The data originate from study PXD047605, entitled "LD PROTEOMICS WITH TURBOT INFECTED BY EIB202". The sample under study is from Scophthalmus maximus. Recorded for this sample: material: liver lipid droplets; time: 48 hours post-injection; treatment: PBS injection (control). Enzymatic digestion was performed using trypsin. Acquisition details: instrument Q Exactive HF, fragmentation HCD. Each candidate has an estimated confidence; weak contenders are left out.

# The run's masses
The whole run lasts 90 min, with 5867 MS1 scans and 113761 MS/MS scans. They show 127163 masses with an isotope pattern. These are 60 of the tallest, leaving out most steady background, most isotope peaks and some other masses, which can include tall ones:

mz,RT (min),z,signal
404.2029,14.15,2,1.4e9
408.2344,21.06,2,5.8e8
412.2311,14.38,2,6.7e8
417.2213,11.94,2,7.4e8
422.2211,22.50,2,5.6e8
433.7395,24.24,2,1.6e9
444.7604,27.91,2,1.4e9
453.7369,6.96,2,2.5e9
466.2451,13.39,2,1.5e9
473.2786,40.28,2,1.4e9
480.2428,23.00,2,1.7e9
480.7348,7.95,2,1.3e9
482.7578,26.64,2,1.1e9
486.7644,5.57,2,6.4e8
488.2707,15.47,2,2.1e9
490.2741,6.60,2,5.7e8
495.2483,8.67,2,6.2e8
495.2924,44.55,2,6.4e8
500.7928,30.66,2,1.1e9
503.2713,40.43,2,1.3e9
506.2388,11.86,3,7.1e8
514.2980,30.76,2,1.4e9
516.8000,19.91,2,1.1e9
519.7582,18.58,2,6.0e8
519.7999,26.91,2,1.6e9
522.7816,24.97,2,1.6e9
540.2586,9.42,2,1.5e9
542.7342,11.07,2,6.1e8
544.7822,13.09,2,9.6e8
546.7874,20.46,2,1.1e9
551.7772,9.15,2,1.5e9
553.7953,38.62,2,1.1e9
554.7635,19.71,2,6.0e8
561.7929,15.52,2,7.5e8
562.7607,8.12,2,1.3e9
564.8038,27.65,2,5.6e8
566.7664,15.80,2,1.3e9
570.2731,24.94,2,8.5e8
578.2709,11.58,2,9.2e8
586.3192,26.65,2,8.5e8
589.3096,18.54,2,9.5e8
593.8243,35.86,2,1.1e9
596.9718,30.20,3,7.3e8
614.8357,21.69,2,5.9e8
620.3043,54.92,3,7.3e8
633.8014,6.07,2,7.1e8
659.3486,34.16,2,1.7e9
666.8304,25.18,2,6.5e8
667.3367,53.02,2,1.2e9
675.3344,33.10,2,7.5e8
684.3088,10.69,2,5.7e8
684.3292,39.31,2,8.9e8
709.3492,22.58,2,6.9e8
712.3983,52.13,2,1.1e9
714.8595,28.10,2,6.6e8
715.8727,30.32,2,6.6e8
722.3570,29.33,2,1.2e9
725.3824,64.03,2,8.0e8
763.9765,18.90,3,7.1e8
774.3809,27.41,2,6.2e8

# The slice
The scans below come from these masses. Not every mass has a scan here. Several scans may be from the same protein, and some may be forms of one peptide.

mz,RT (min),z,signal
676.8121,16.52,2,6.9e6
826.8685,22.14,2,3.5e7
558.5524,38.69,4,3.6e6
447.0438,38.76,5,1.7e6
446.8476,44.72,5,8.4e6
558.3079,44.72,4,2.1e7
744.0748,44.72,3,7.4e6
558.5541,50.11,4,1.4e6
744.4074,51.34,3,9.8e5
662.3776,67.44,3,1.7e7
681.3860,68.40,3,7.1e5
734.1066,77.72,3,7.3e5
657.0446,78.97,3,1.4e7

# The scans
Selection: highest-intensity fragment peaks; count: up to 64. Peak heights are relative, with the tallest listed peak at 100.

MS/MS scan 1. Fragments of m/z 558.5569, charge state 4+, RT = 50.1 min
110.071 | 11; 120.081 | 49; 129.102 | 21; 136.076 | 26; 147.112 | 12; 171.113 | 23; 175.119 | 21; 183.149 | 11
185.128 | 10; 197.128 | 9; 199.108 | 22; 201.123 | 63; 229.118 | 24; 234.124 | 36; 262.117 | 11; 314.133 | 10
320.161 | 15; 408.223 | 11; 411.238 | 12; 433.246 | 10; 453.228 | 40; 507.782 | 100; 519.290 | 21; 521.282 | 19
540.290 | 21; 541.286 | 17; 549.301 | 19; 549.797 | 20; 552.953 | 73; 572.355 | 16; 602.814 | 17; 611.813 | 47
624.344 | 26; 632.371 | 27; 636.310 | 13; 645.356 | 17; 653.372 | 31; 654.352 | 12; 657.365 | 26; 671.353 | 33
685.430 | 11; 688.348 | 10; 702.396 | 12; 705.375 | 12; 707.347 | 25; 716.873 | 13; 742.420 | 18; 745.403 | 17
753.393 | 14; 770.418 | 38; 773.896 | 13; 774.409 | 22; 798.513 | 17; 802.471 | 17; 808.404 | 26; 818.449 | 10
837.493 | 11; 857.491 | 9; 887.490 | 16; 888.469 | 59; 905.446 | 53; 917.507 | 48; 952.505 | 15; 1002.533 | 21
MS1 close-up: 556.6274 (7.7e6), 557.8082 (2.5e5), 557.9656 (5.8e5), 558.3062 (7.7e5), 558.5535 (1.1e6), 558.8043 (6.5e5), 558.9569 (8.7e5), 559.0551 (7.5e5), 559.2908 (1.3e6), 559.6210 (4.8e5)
Peaks accounted for: 110.07: H immonium, 120.08: F immonium, 175.12: y1, 234.12: a2, 262.12: b2, 540.29: y4, 653.37: y5, 837.49: y7
ID: NFVDSLHQKPINAIIEHVR with an M+1 precursor
Confidence: about even, 55%
Other candidates: NFVDSLHQKPIN(deam)AIIEHVR, less likely, 30%; something unlisted, less likely, 15%
A deamidated peptide is hard to tell from a heavier isotope of the unmodified one.

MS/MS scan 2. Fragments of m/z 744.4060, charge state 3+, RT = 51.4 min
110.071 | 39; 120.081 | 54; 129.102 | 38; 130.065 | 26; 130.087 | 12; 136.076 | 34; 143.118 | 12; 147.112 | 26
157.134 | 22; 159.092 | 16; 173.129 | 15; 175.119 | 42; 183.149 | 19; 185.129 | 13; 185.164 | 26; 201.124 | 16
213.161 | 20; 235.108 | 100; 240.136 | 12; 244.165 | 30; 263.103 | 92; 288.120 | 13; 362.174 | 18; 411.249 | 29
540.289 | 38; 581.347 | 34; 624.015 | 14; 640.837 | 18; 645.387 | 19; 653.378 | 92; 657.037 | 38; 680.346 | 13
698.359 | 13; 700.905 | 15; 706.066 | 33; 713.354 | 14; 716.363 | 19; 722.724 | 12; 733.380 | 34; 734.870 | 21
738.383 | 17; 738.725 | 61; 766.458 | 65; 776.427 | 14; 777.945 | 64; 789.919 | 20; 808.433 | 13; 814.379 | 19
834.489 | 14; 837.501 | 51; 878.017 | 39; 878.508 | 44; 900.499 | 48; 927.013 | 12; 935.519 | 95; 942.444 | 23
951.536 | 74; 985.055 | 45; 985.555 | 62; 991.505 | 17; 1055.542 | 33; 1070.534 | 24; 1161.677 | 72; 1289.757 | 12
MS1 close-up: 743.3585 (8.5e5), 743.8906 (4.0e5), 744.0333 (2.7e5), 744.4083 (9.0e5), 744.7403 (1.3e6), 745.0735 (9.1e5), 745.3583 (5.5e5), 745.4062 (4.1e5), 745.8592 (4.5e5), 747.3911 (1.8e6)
Peaks accounted for: 110.07: H immonium, 120.08: F immonium, 157.13: internal AI-CO, 173.13: internal SL-CO, 175.12: y1, 185.13: internal AI, 201.12: internal SL, 235.11: a2, 263.10: b2, 362.17: b3, 411.25: y3, 540.29: y4, 581.35: y10++, 624.02: y16+++, 640.84: b11++, 645.39: y11++, 653.38: y5, 657.04: y17+++, 700.91: y12-NH3++, 706.07: y18+++, 733.38: b13++, 738.73: p-NH3+++, 766.46: y6, 777.95: y13++, 789.92: b14++, 814.38: b7, 834.49: y14++, 837.50: y7, 878.02: y15++, 927.01: y16-NH3++, 935.52: y16++, 942.44: b8, 951.54: y8, 985.06: y17++, 985.56: y17++ isotope, 1070.53: b9, 1161.68: y10, 1289.76: y11
ID: N(deam)FVDSLHQKPINAIIEHVR
Confidence: almost certain, 98%

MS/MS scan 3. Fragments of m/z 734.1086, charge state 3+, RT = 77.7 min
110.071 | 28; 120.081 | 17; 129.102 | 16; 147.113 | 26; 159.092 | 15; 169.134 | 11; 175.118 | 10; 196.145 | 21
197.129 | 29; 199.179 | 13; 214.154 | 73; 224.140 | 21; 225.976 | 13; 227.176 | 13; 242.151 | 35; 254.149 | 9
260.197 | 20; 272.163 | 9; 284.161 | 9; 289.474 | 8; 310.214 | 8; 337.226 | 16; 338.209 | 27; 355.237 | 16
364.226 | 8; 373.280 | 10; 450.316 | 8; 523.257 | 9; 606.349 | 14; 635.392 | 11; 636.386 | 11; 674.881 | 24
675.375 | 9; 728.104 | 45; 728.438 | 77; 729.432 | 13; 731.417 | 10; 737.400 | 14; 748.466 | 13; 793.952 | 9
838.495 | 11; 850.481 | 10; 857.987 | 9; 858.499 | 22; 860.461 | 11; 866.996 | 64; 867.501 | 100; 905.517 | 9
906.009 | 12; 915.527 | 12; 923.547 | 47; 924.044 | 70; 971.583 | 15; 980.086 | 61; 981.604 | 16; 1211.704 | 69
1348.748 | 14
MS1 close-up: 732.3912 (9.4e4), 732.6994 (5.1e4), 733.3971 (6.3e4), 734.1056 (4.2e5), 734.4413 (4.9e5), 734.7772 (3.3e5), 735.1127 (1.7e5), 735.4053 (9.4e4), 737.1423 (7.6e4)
Peaks accounted for: 110.07: H immonium, 129.10: y1-H2O, 147.11: y1, 199.18: internal II-CO, 214.15: a2, 224.14: b2-H2O, 227.18: internal II, 242.15: b2, 254.15: internal LGT-H2O, 260.20: y2, 272.16: internal LGT, 337.23: b3-H2O, 338.21: b3-NH3, 355.24: b3, 373.28: y3, 450.32: b4-H2O, 606.35: y11++, 674.88: y12++, 728.10: p-H2O+++, 728.44: p-NH3+++, 731.42: y13++, 838.50: y15++, 857.99: b16++, 858.50: y16-NH3++, 867.00: y16++, 867.50: y16++ isotope, 905.52: b17-H2O++, 906.01: b17-NH3++, 923.55: y17++, 924.04: y17++ isotope, 971.58: y18-NH3++, 980.09: y18++, 1211.70: y11, 1348.75: y12
ID: QIILGTILHPNGNITELLLK
Confidence: almost certain, 99%

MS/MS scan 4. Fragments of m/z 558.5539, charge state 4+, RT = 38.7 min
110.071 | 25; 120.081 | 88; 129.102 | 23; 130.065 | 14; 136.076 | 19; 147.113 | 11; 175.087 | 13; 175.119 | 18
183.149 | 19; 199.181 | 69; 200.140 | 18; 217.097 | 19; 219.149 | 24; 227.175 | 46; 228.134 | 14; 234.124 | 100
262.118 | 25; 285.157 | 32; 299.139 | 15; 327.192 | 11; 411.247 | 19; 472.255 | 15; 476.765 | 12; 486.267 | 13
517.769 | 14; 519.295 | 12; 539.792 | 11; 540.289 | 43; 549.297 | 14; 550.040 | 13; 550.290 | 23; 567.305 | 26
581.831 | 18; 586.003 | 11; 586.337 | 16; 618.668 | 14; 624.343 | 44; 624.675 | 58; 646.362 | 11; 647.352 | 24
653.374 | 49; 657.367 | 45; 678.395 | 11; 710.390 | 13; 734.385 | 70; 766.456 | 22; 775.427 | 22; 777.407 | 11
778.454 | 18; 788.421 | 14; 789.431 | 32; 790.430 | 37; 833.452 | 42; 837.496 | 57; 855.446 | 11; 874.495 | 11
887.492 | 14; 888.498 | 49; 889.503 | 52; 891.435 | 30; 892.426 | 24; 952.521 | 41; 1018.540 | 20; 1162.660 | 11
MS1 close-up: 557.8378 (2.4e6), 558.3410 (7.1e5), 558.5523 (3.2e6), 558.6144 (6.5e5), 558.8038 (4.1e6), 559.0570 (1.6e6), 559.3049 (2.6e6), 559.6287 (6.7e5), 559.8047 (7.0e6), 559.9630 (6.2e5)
Same neutral mass as scan 2, in a different charge state, but 13 min earlier. A modification may sit on another residue here, which would move the fragments between the two sites. Shared peaks include scan 2's y1, y3, y4, y5, y6 and y7.
Peaks accounted for: 110.07: H immonium, 120.08: F immonium, 175.12: y1, 234.12: a2, 262.12: b2, 327.19: y5++, 411.25: y3, 476.77: y8++, 519.30: y13+++, 540.29: y4, 581.83: y10++, 586.00: y15+++, 586.34: y15+++ isotope, 624.34: y16+++, 624.68: y16+++ isotope, 653.37: y5, 657.37: y17+++, 766.46: y6, 837.50: y7, 952.52: y8, 1162.66: y10
ID: NFVDSLHQKPIN(deam)AIIEHVR
Confidence: almost certain, 99%

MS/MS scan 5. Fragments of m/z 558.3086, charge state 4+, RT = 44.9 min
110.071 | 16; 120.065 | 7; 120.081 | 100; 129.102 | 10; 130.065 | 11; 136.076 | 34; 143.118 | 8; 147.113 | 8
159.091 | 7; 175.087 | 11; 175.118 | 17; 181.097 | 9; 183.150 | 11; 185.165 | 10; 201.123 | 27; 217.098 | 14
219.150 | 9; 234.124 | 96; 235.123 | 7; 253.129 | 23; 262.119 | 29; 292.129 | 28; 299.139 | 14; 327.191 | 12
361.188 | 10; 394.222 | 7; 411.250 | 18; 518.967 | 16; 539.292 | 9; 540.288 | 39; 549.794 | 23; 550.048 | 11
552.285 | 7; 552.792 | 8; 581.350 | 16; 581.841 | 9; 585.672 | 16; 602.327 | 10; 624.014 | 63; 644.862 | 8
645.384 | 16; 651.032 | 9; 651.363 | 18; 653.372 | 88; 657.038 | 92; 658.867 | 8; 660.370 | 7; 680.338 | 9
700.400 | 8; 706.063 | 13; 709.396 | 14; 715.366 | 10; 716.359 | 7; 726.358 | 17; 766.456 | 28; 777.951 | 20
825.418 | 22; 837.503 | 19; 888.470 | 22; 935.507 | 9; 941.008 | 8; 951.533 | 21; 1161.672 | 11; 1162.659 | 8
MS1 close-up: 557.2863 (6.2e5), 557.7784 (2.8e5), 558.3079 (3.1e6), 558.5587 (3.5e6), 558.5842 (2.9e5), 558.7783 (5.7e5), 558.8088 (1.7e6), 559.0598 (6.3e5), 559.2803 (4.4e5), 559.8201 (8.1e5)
Relative to scan 4, the neutral mass is about 0.98 Da lighter. The peaks in common include that scan's b2, y1, y3, y4, y5, y5++, y6 and y7. Moved by the same mass, divided by the ion's charge: that scan's y8 to 951.53, y10 to 1161.67, y10++ to 581.35, y13+++ to 518.97, y15+++ to 585.67.
Peaks accounted for: 110.07: H immonium, 120.08: F immonium, 175.12: y1, 201.12: internal SL, 234.12: a2, 262.12: b2, 327.19: y5++, 361.19: b3, 394.22: y3-NH3, 411.25: y3, 518.97: y13+++, 540.29: y4, 581.35: y10++, 585.67: y15+++, 624.01: y16+++, 645.38: y11++, 653.37: y5, 657.04: y17+++, 700.40: y12-H2O++, 706.06: y18+++, 766.46: y6, 777.95: y13++, 837.50: y7, 935.51: y16++, 951.53: y8, 1161.67: y10
ID: NFVDSLHQKPINAIIEHVR
Confidence: almost certain, 99%

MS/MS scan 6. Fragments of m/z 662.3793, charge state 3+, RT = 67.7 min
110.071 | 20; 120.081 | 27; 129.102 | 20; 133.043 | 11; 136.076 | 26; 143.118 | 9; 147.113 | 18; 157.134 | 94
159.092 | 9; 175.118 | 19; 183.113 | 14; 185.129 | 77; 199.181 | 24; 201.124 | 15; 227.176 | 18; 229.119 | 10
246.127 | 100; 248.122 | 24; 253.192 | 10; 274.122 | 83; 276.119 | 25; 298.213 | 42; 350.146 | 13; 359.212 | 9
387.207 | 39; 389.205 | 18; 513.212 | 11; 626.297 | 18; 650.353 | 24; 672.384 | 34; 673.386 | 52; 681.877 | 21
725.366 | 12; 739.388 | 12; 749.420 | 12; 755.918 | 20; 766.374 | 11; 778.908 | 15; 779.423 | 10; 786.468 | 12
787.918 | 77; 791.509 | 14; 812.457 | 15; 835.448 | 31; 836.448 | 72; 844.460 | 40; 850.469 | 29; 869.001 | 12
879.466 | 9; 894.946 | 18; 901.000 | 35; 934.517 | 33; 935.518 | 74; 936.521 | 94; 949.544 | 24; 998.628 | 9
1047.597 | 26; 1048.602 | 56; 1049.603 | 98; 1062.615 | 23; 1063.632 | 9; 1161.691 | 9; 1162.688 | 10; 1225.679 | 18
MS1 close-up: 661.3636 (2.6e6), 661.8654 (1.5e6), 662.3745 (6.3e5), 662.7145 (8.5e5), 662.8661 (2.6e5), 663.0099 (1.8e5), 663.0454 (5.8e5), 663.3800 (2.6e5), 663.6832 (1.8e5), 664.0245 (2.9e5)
Peaks accounted for: 110.07: H immonium, 129.10: y1-H2O, 136.08: Y immonium, 147.11: y1, 157.13: a2, 185.13: b2, 298.21: b3, 350.15: internal PDH, 513.21: internal PDHY, 626.30: internal PDHYL, 650.35: y6, 681.88: y12++, 725.37: internal PDHYLV, 739.39: y13++, 749.42: y7, 755.92: y14-CH4SO++, 778.91: y14-H2O++, 786.47: y8-CH4SO, 787.92: y14++, 812.46: y15-CH4SO++, 835.45: y15-H2O++, 844.46: y15++, 850.47: y8, 869.00: y16-CH4SO++, 901.00: y16++, 949.54: y9, 998.63: y10-CH4SO, 1062.62: y10, 1161.69: y11-CH4SO, 1162.69: y11-CH4SO isotope, 1225.68: y11
ID: ALLLPDHYLVTVM(ox)LSGVK
Confidence: almost certain, 99%
Further peaks fit a co-eluting peptide: C(cam)LIVYPWTLR, charge 2, m/z 660.86; its peaks: 175.12: y1, 274.12: b2, 387.21: b3, 672.38: y5, 934.52: y7, 1047.60: y8

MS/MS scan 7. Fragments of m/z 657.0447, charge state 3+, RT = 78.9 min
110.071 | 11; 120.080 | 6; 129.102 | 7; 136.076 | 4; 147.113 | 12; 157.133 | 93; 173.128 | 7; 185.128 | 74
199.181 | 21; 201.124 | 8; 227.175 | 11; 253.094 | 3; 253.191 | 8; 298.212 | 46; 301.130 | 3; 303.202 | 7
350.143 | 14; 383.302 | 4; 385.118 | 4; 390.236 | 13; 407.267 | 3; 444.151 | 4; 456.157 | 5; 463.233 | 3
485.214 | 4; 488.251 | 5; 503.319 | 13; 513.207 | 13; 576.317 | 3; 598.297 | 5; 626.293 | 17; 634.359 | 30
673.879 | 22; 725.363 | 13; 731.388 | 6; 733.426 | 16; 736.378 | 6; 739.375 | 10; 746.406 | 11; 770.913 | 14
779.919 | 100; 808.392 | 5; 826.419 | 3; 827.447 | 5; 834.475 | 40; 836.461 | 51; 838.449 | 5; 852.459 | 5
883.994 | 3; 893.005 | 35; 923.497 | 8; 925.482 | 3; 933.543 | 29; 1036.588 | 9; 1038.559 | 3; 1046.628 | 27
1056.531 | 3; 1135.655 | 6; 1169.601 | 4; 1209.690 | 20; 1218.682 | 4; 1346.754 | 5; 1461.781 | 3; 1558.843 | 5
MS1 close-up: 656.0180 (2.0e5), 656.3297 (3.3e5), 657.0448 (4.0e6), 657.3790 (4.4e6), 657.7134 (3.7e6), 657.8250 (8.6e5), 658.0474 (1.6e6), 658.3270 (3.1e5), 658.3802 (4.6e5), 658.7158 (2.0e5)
Against scan 6, the neutral mass is about 16.00 Da lighter. The peaks in common include scan 6's b2, b3 and y1. Moved by the same mass: scan 6's y6 to 634.36, y7 to 733.43, y8 to 834.48, y9 to 933.54, y10 to 1046.63.
Peaks accounted for: 110.07: H immonium, 129.10: y1-H2O, 136.08: Y immonium, 147.11: y1, 157.13: a2, 173.13: internal VT-CO, 185.13: b2, 199.18: internal LL-CO, 201.12: internal VT, 227.18: internal LL, 253.09: internal DH, 298.21: b3, 301.13: internal HY, 303.20: y3, 350.14: internal PDH, 390.24: y4, 463.23: internal LPDH, 503.32: y5, 513.21: internal PDHY, 626.29: internal PDHYL, 634.36: y6, 673.88: y12++, 725.36: internal PDHYLV, 731.39: y13++, 733.43: y7, 770.91: y14-H2O++, 779.92: y14++, 827.45: y15-H2O++, 834.48: y8, 836.46: y15++, 883.99: y16-H2O++, 893.01: y16++, 923.50: b8, 933.54: y9, 1036.59: b9, 1046.63: y10, 1135.66: b10, 1209.69: y11, 1218.68: b11-H2O, 1346.75: y12, 1461.78: y13, 1558.84: y14
ID: ALLLPDHYLVTVMLSGVK
Confidence: almost certain, 99%

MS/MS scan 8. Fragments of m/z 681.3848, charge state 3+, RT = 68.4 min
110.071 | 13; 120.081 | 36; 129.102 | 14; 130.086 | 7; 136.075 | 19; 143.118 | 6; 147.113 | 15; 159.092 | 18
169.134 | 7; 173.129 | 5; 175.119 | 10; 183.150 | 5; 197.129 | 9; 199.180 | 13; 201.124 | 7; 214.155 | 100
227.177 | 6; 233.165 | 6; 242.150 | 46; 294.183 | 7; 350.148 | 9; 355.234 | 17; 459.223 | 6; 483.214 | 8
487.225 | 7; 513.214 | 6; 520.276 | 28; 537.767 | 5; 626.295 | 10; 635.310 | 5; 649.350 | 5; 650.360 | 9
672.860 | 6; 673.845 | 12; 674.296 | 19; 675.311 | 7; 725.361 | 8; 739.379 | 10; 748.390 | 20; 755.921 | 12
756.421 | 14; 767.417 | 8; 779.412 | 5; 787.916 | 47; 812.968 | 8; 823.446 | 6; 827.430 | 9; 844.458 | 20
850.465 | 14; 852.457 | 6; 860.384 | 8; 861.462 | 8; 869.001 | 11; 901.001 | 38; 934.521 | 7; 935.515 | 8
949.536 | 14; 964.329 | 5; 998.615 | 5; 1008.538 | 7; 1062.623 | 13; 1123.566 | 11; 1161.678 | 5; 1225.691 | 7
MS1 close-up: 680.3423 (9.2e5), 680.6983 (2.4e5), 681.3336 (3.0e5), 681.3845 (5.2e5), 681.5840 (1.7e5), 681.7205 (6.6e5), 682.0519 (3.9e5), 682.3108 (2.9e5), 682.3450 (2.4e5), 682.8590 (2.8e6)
Compared with scan 6, the neutral mass is about 57.02 Da heavier. The peaks in common include that scan's y6, y8, y9, y10, y11, y14++, y15++ and y16++. Shifted by that mass: that scan's b2 to 242.15, b3 to 355.23.
Peaks accounted for: 110.07: H immonium, 129.10: y1-H2O, 130.09: y1-NH3, 136.08: Y immonium, 147.11: y1, 173.13: internal VT-CO, 199.18: internal LL-CO, 201.12: internal VT, 214.16: a2, 227.18: internal LL, 242.15: b2, 350.15: internal PDH, 355.23: b3, 626.30: internal PDHYL, 650.36: y6, 725.36: internal PDHYLV, 755.92: y14-CH4SO++, 756.42: y14-CH4SO++ isotope, 787.92: y14++, 844.46: y15++, 850.47: y8, 861.46: b15-H2O++, 869.00: y16-CH4SO++, 901.00: y16++, 949.54: y9, 1062.62: y10, 1225.69: y11
ID: (cam)-ALLLPDHYLVTVM(ox)LSGVK
Confidence: more likely than not, 70%
Other candidates: something unlisted, less likely, 30%

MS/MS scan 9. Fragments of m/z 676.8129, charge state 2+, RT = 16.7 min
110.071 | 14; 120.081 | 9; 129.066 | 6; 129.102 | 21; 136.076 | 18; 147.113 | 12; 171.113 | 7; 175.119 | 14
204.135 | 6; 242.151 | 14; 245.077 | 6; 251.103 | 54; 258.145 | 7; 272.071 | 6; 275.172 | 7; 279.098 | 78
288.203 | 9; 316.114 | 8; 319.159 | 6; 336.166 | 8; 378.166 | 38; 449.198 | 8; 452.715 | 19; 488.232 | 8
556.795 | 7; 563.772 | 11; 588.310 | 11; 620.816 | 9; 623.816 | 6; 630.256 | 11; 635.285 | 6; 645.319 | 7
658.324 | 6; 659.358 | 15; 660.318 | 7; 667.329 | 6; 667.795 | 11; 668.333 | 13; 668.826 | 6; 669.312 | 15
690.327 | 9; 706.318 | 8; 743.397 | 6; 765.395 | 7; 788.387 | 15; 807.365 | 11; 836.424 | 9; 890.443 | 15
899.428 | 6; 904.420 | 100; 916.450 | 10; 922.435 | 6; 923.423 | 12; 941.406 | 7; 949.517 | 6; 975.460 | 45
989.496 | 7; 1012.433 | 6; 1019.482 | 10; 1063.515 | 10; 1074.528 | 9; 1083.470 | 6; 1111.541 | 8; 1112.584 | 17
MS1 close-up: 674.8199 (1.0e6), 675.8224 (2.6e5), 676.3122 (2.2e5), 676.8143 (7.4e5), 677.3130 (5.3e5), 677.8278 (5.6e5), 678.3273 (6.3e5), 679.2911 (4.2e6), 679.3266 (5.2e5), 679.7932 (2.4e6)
Peaks accounted for: 129.10: y1-H2O, 136.08: Y immonium, 147.11: y1, 171.11: internal VA, 251.10: a2, 258.15: y2-NH3, 275.17: y2, 279.10: b2, 378.17: b3, 449.20: b4, 452.72: y8++, 488.23: y9++, 630.26: internal PTANMD, 635.29: y5, 706.32: y6, 807.37: y7, 904.42: y8, 975.46: y9, 1074.53: y10
ID: DYVAPTANMDQK
Confidence: almost certain, 99%

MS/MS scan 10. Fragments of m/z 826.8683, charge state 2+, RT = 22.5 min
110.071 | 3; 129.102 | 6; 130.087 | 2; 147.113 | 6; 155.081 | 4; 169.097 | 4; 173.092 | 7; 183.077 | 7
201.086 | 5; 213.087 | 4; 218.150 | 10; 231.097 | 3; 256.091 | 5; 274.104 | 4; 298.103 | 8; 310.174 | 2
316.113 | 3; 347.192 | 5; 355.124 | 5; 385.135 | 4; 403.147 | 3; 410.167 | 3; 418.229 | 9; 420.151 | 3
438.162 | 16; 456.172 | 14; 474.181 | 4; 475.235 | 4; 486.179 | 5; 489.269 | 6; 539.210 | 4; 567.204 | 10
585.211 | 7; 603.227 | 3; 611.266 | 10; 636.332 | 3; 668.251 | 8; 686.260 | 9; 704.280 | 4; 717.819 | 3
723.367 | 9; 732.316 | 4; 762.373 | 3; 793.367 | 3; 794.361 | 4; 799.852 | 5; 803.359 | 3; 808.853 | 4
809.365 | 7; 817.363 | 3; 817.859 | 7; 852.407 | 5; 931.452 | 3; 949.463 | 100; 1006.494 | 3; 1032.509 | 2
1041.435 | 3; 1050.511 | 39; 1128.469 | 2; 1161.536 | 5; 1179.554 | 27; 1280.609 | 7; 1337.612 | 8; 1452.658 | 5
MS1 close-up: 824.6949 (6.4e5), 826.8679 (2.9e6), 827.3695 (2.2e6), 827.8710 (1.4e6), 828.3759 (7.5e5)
Peaks accounted for: 129.10: y1-H2O, 130.09: y1-NH3, 147.11: y1, 173.09: a2, 183.08: b2-H2O, 201.09: b2, 213.09: internal TE-H2O, 218.15: y2, 231.10: internal TE, 256.09: internal DGT-H2O, 274.10: internal DGT, 298.10: b3-H2O, 316.11: b3, 347.19: y3, 355.12: b4-H2O, 403.15: internal DGTE, 418.23: y4, 456.17: b5-H2O, 474.18: b5, 475.24: y9++, 489.27: y5, 585.21: b6-H2O, 603.23: b6, 636.33: y6, 686.26: b7-H2O, 704.28: b7, 717.82: y14-H2O++, 723.37: y7, 817.86: p-H2O++, 852.41: y8, 931.45: y9-H2O, 949.46: y9, 1032.51: y10-H2O, 1050.51: y10, 1161.54: y11-H2O, 1179.55: y11, 1280.61: y12, 1337.61: y13, 1452.66: y14
ID: EADGTETPESFAAEAK
Confidence: almost certain, 99%

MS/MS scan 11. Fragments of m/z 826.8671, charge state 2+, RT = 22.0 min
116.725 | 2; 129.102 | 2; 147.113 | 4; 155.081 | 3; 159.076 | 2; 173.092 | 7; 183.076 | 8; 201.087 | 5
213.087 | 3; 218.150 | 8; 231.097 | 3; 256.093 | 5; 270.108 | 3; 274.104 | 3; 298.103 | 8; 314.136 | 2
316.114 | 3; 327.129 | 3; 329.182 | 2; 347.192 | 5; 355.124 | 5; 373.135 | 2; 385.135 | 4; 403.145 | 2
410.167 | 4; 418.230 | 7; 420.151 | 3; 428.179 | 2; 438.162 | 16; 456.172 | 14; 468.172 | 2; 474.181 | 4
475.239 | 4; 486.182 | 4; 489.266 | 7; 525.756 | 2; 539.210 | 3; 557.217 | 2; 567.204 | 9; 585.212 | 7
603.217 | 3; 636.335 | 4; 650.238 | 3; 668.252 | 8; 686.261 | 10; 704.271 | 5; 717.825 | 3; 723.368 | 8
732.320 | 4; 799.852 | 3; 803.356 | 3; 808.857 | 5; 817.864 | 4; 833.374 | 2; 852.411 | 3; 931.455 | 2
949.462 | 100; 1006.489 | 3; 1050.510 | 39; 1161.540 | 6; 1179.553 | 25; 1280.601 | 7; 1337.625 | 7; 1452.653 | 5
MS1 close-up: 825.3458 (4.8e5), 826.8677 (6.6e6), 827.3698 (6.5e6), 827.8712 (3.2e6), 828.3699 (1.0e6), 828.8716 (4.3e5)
The same precursor as scan 10 and at about the same time. The peaks in common include that scan's y8, y9, y9++, y10, y11, y12, y13 and y14.
Peaks accounted for: 129.10: y1-H2O, 147.11: y1, 159.08: internal GT, 173.09: a2, 183.08: b2-H2O, 201.09: b2, 213.09: internal TE-H2O, 218.15: y2, 231.10: internal TE, 256.09: internal DGT-H2O, 274.10: internal DGT, 298.10: b3-H2O, 314.14: internal PES, 316.11: b3, 329.18: y3-H2O, 347.19: y3, 355.12: b4-H2O, 373.14: b4, 403.15: internal DGTE, 418.23: y4, 456.17: b5-H2O, 474.18: b5, 475.24: y9++, 489.27: y5, 525.76: y10++, 585.21: b6-H2O, 636.34: y6, 686.26: b7-H2O, 704.27: b7, 717.83: y14-H2O++, 723.37: y7, 817.86: p-H2O++, 852.41: y8, 931.46: y9-H2O, 949.46: y9, 1050.51: y10, 1161.54: y11-H2O, 1179.55: y11, 1280.60: y12, 1337.63: y13, 1452.65: y14
ID: EADGTETPESFAAEAK
Confidence: almost certain, 99%

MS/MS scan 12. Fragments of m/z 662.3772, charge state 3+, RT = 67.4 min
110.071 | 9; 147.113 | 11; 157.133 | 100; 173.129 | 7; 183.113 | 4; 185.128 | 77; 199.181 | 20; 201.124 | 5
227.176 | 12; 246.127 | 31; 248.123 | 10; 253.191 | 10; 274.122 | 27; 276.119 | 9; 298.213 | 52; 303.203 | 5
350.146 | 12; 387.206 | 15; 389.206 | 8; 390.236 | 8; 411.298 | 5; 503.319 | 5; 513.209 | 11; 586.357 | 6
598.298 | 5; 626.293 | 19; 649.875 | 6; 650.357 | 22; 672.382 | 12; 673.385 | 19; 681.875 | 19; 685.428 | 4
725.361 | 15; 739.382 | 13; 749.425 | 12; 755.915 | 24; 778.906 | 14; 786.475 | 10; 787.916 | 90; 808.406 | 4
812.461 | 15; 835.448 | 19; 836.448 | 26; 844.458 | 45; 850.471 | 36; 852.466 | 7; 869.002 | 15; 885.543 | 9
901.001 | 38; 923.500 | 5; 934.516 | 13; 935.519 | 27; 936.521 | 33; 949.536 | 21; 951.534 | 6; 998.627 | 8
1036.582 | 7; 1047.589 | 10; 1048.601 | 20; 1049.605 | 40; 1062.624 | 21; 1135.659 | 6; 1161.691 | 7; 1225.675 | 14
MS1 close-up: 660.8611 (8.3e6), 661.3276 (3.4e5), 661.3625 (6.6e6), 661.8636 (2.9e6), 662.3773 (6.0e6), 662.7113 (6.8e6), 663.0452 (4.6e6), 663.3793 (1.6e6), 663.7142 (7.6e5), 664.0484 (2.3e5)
The same precursor as scan 6 and at about the same time. Recurring here: scan 6's y7, y8, y9, y10, y12++, y14++, y15++ and y16++.
Peaks accounted for: 110.07: H immonium, 147.11: y1, 157.13: a2, 173.13: internal VT-CO, 183.11: internal VT-H2O, 185.13: b2, 199.18: internal LL-CO, 201.12: internal VT, 227.18: internal LL, 298.21: b3, 303.20: y3, 350.15: internal PDH, 390.24: y4, 411.30: b4, 503.32: y5, 513.21: internal PDHY, 586.36: y6-CH4SO, 626.29: internal PDHYL, 649.88: y12-CH4SO++, 650.36: y6, 681.88: y12++, 685.43: y7-CH4SO, 725.36: internal PDHYLV, 749.43: y7, 755.92: y14-CH4SO++, 778.91: y14-H2O++, 786.48: y8-CH4SO, 787.92: y14++, 812.46: y15-CH4SO++, 835.45: y15-H2O++, 844.46: y15++, 850.47: y8, 869.00: y16-CH4SO++, 885.54: y9-CH4SO, 901.00: y16++, 923.50: b8, 949.54: y9, 998.63: y10-CH4SO, 1036.58: b9, 1062.62: y10, 1135.66: b10, 1161.69: y11-CH4SO
ID: ALLLPDHYLVTVM(ox)LSGVK
Confidence: almost certain, 99%

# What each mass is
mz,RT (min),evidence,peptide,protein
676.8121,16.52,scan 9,DYVAPTANMDQK,Staphylococcal nuclease domain-containing protein (A0A2U9B2D5)
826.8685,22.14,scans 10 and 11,EADGTETPESFAAEAK,Staphylococcal nuclease domain-containing protein (A0A2U9B2D5)
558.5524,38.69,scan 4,NFVDSLHQKPIN(deam)AIIEHVR,Staphylococcal nuclease domain-containing protein (A0A2U9B2D5)
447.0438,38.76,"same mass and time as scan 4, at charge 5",NFVDSLHQKPIN(deam)AIIEHVR,Staphylococcal nuclease domain-containing protein (A0A2U9B2D5)
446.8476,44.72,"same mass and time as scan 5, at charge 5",NFVDSLHQKPINAIIEHVR,Staphylococcal nuclease domain-containing protein (A0A2U9B2D5)
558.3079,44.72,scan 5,NFVDSLHQKPINAIIEHVR,Staphylococcal nuclease domain-containing protein (A0A2U9B2D5)
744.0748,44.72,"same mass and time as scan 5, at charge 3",NFVDSLHQKPINAIIEHVR,Staphylococcal nuclease domain-containing protein (A0A2U9B2D5)
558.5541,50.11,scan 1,NFVDSLHQKPINAIIEHVR with an M+1 precursor (uncertain),Staphylococcal nuclease domain-containing protein (A0A2U9B2D5)
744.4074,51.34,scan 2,N(deam)FVDSLHQKPINAIIEHVR,Staphylococcal nuclease domain-containing protein (A0A2U9B2D5)
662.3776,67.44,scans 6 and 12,ALLLPDHYLVTVM(ox)LSGVK,Staphylococcal nuclease domain-containing protein (A0A2U9B2D5)
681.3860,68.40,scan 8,(cam)-ALLLPDHYLVTVM(ox)LSGVK (uncertain),"Staphylococcal nuclease domain-containing protein (A0A2U9B2D5), if the peptide is right"
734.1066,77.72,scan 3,QIILGTILHPNGNITELLLK,Staphylococcal nuclease domain-containing protein (A0A2U9B2D5)
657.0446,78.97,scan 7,ALLLPDHYLVTVMLSGVK,Staphylococcal nuclease domain-containing protein (A0A2U9B2D5)

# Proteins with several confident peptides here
- Scans 1, 2, 3, 4, 5, 6, 7, 9, 10, 11 and 12: 5 peptides of Staphylococcal nuclease domain-containing protein (SMAX5B_007822, A0A2U9B2D5). These scans cover residues 185-203, 210-227, 234-249, 271-290 and 328-339 of its 911 residues. Scan 8 may belong here too.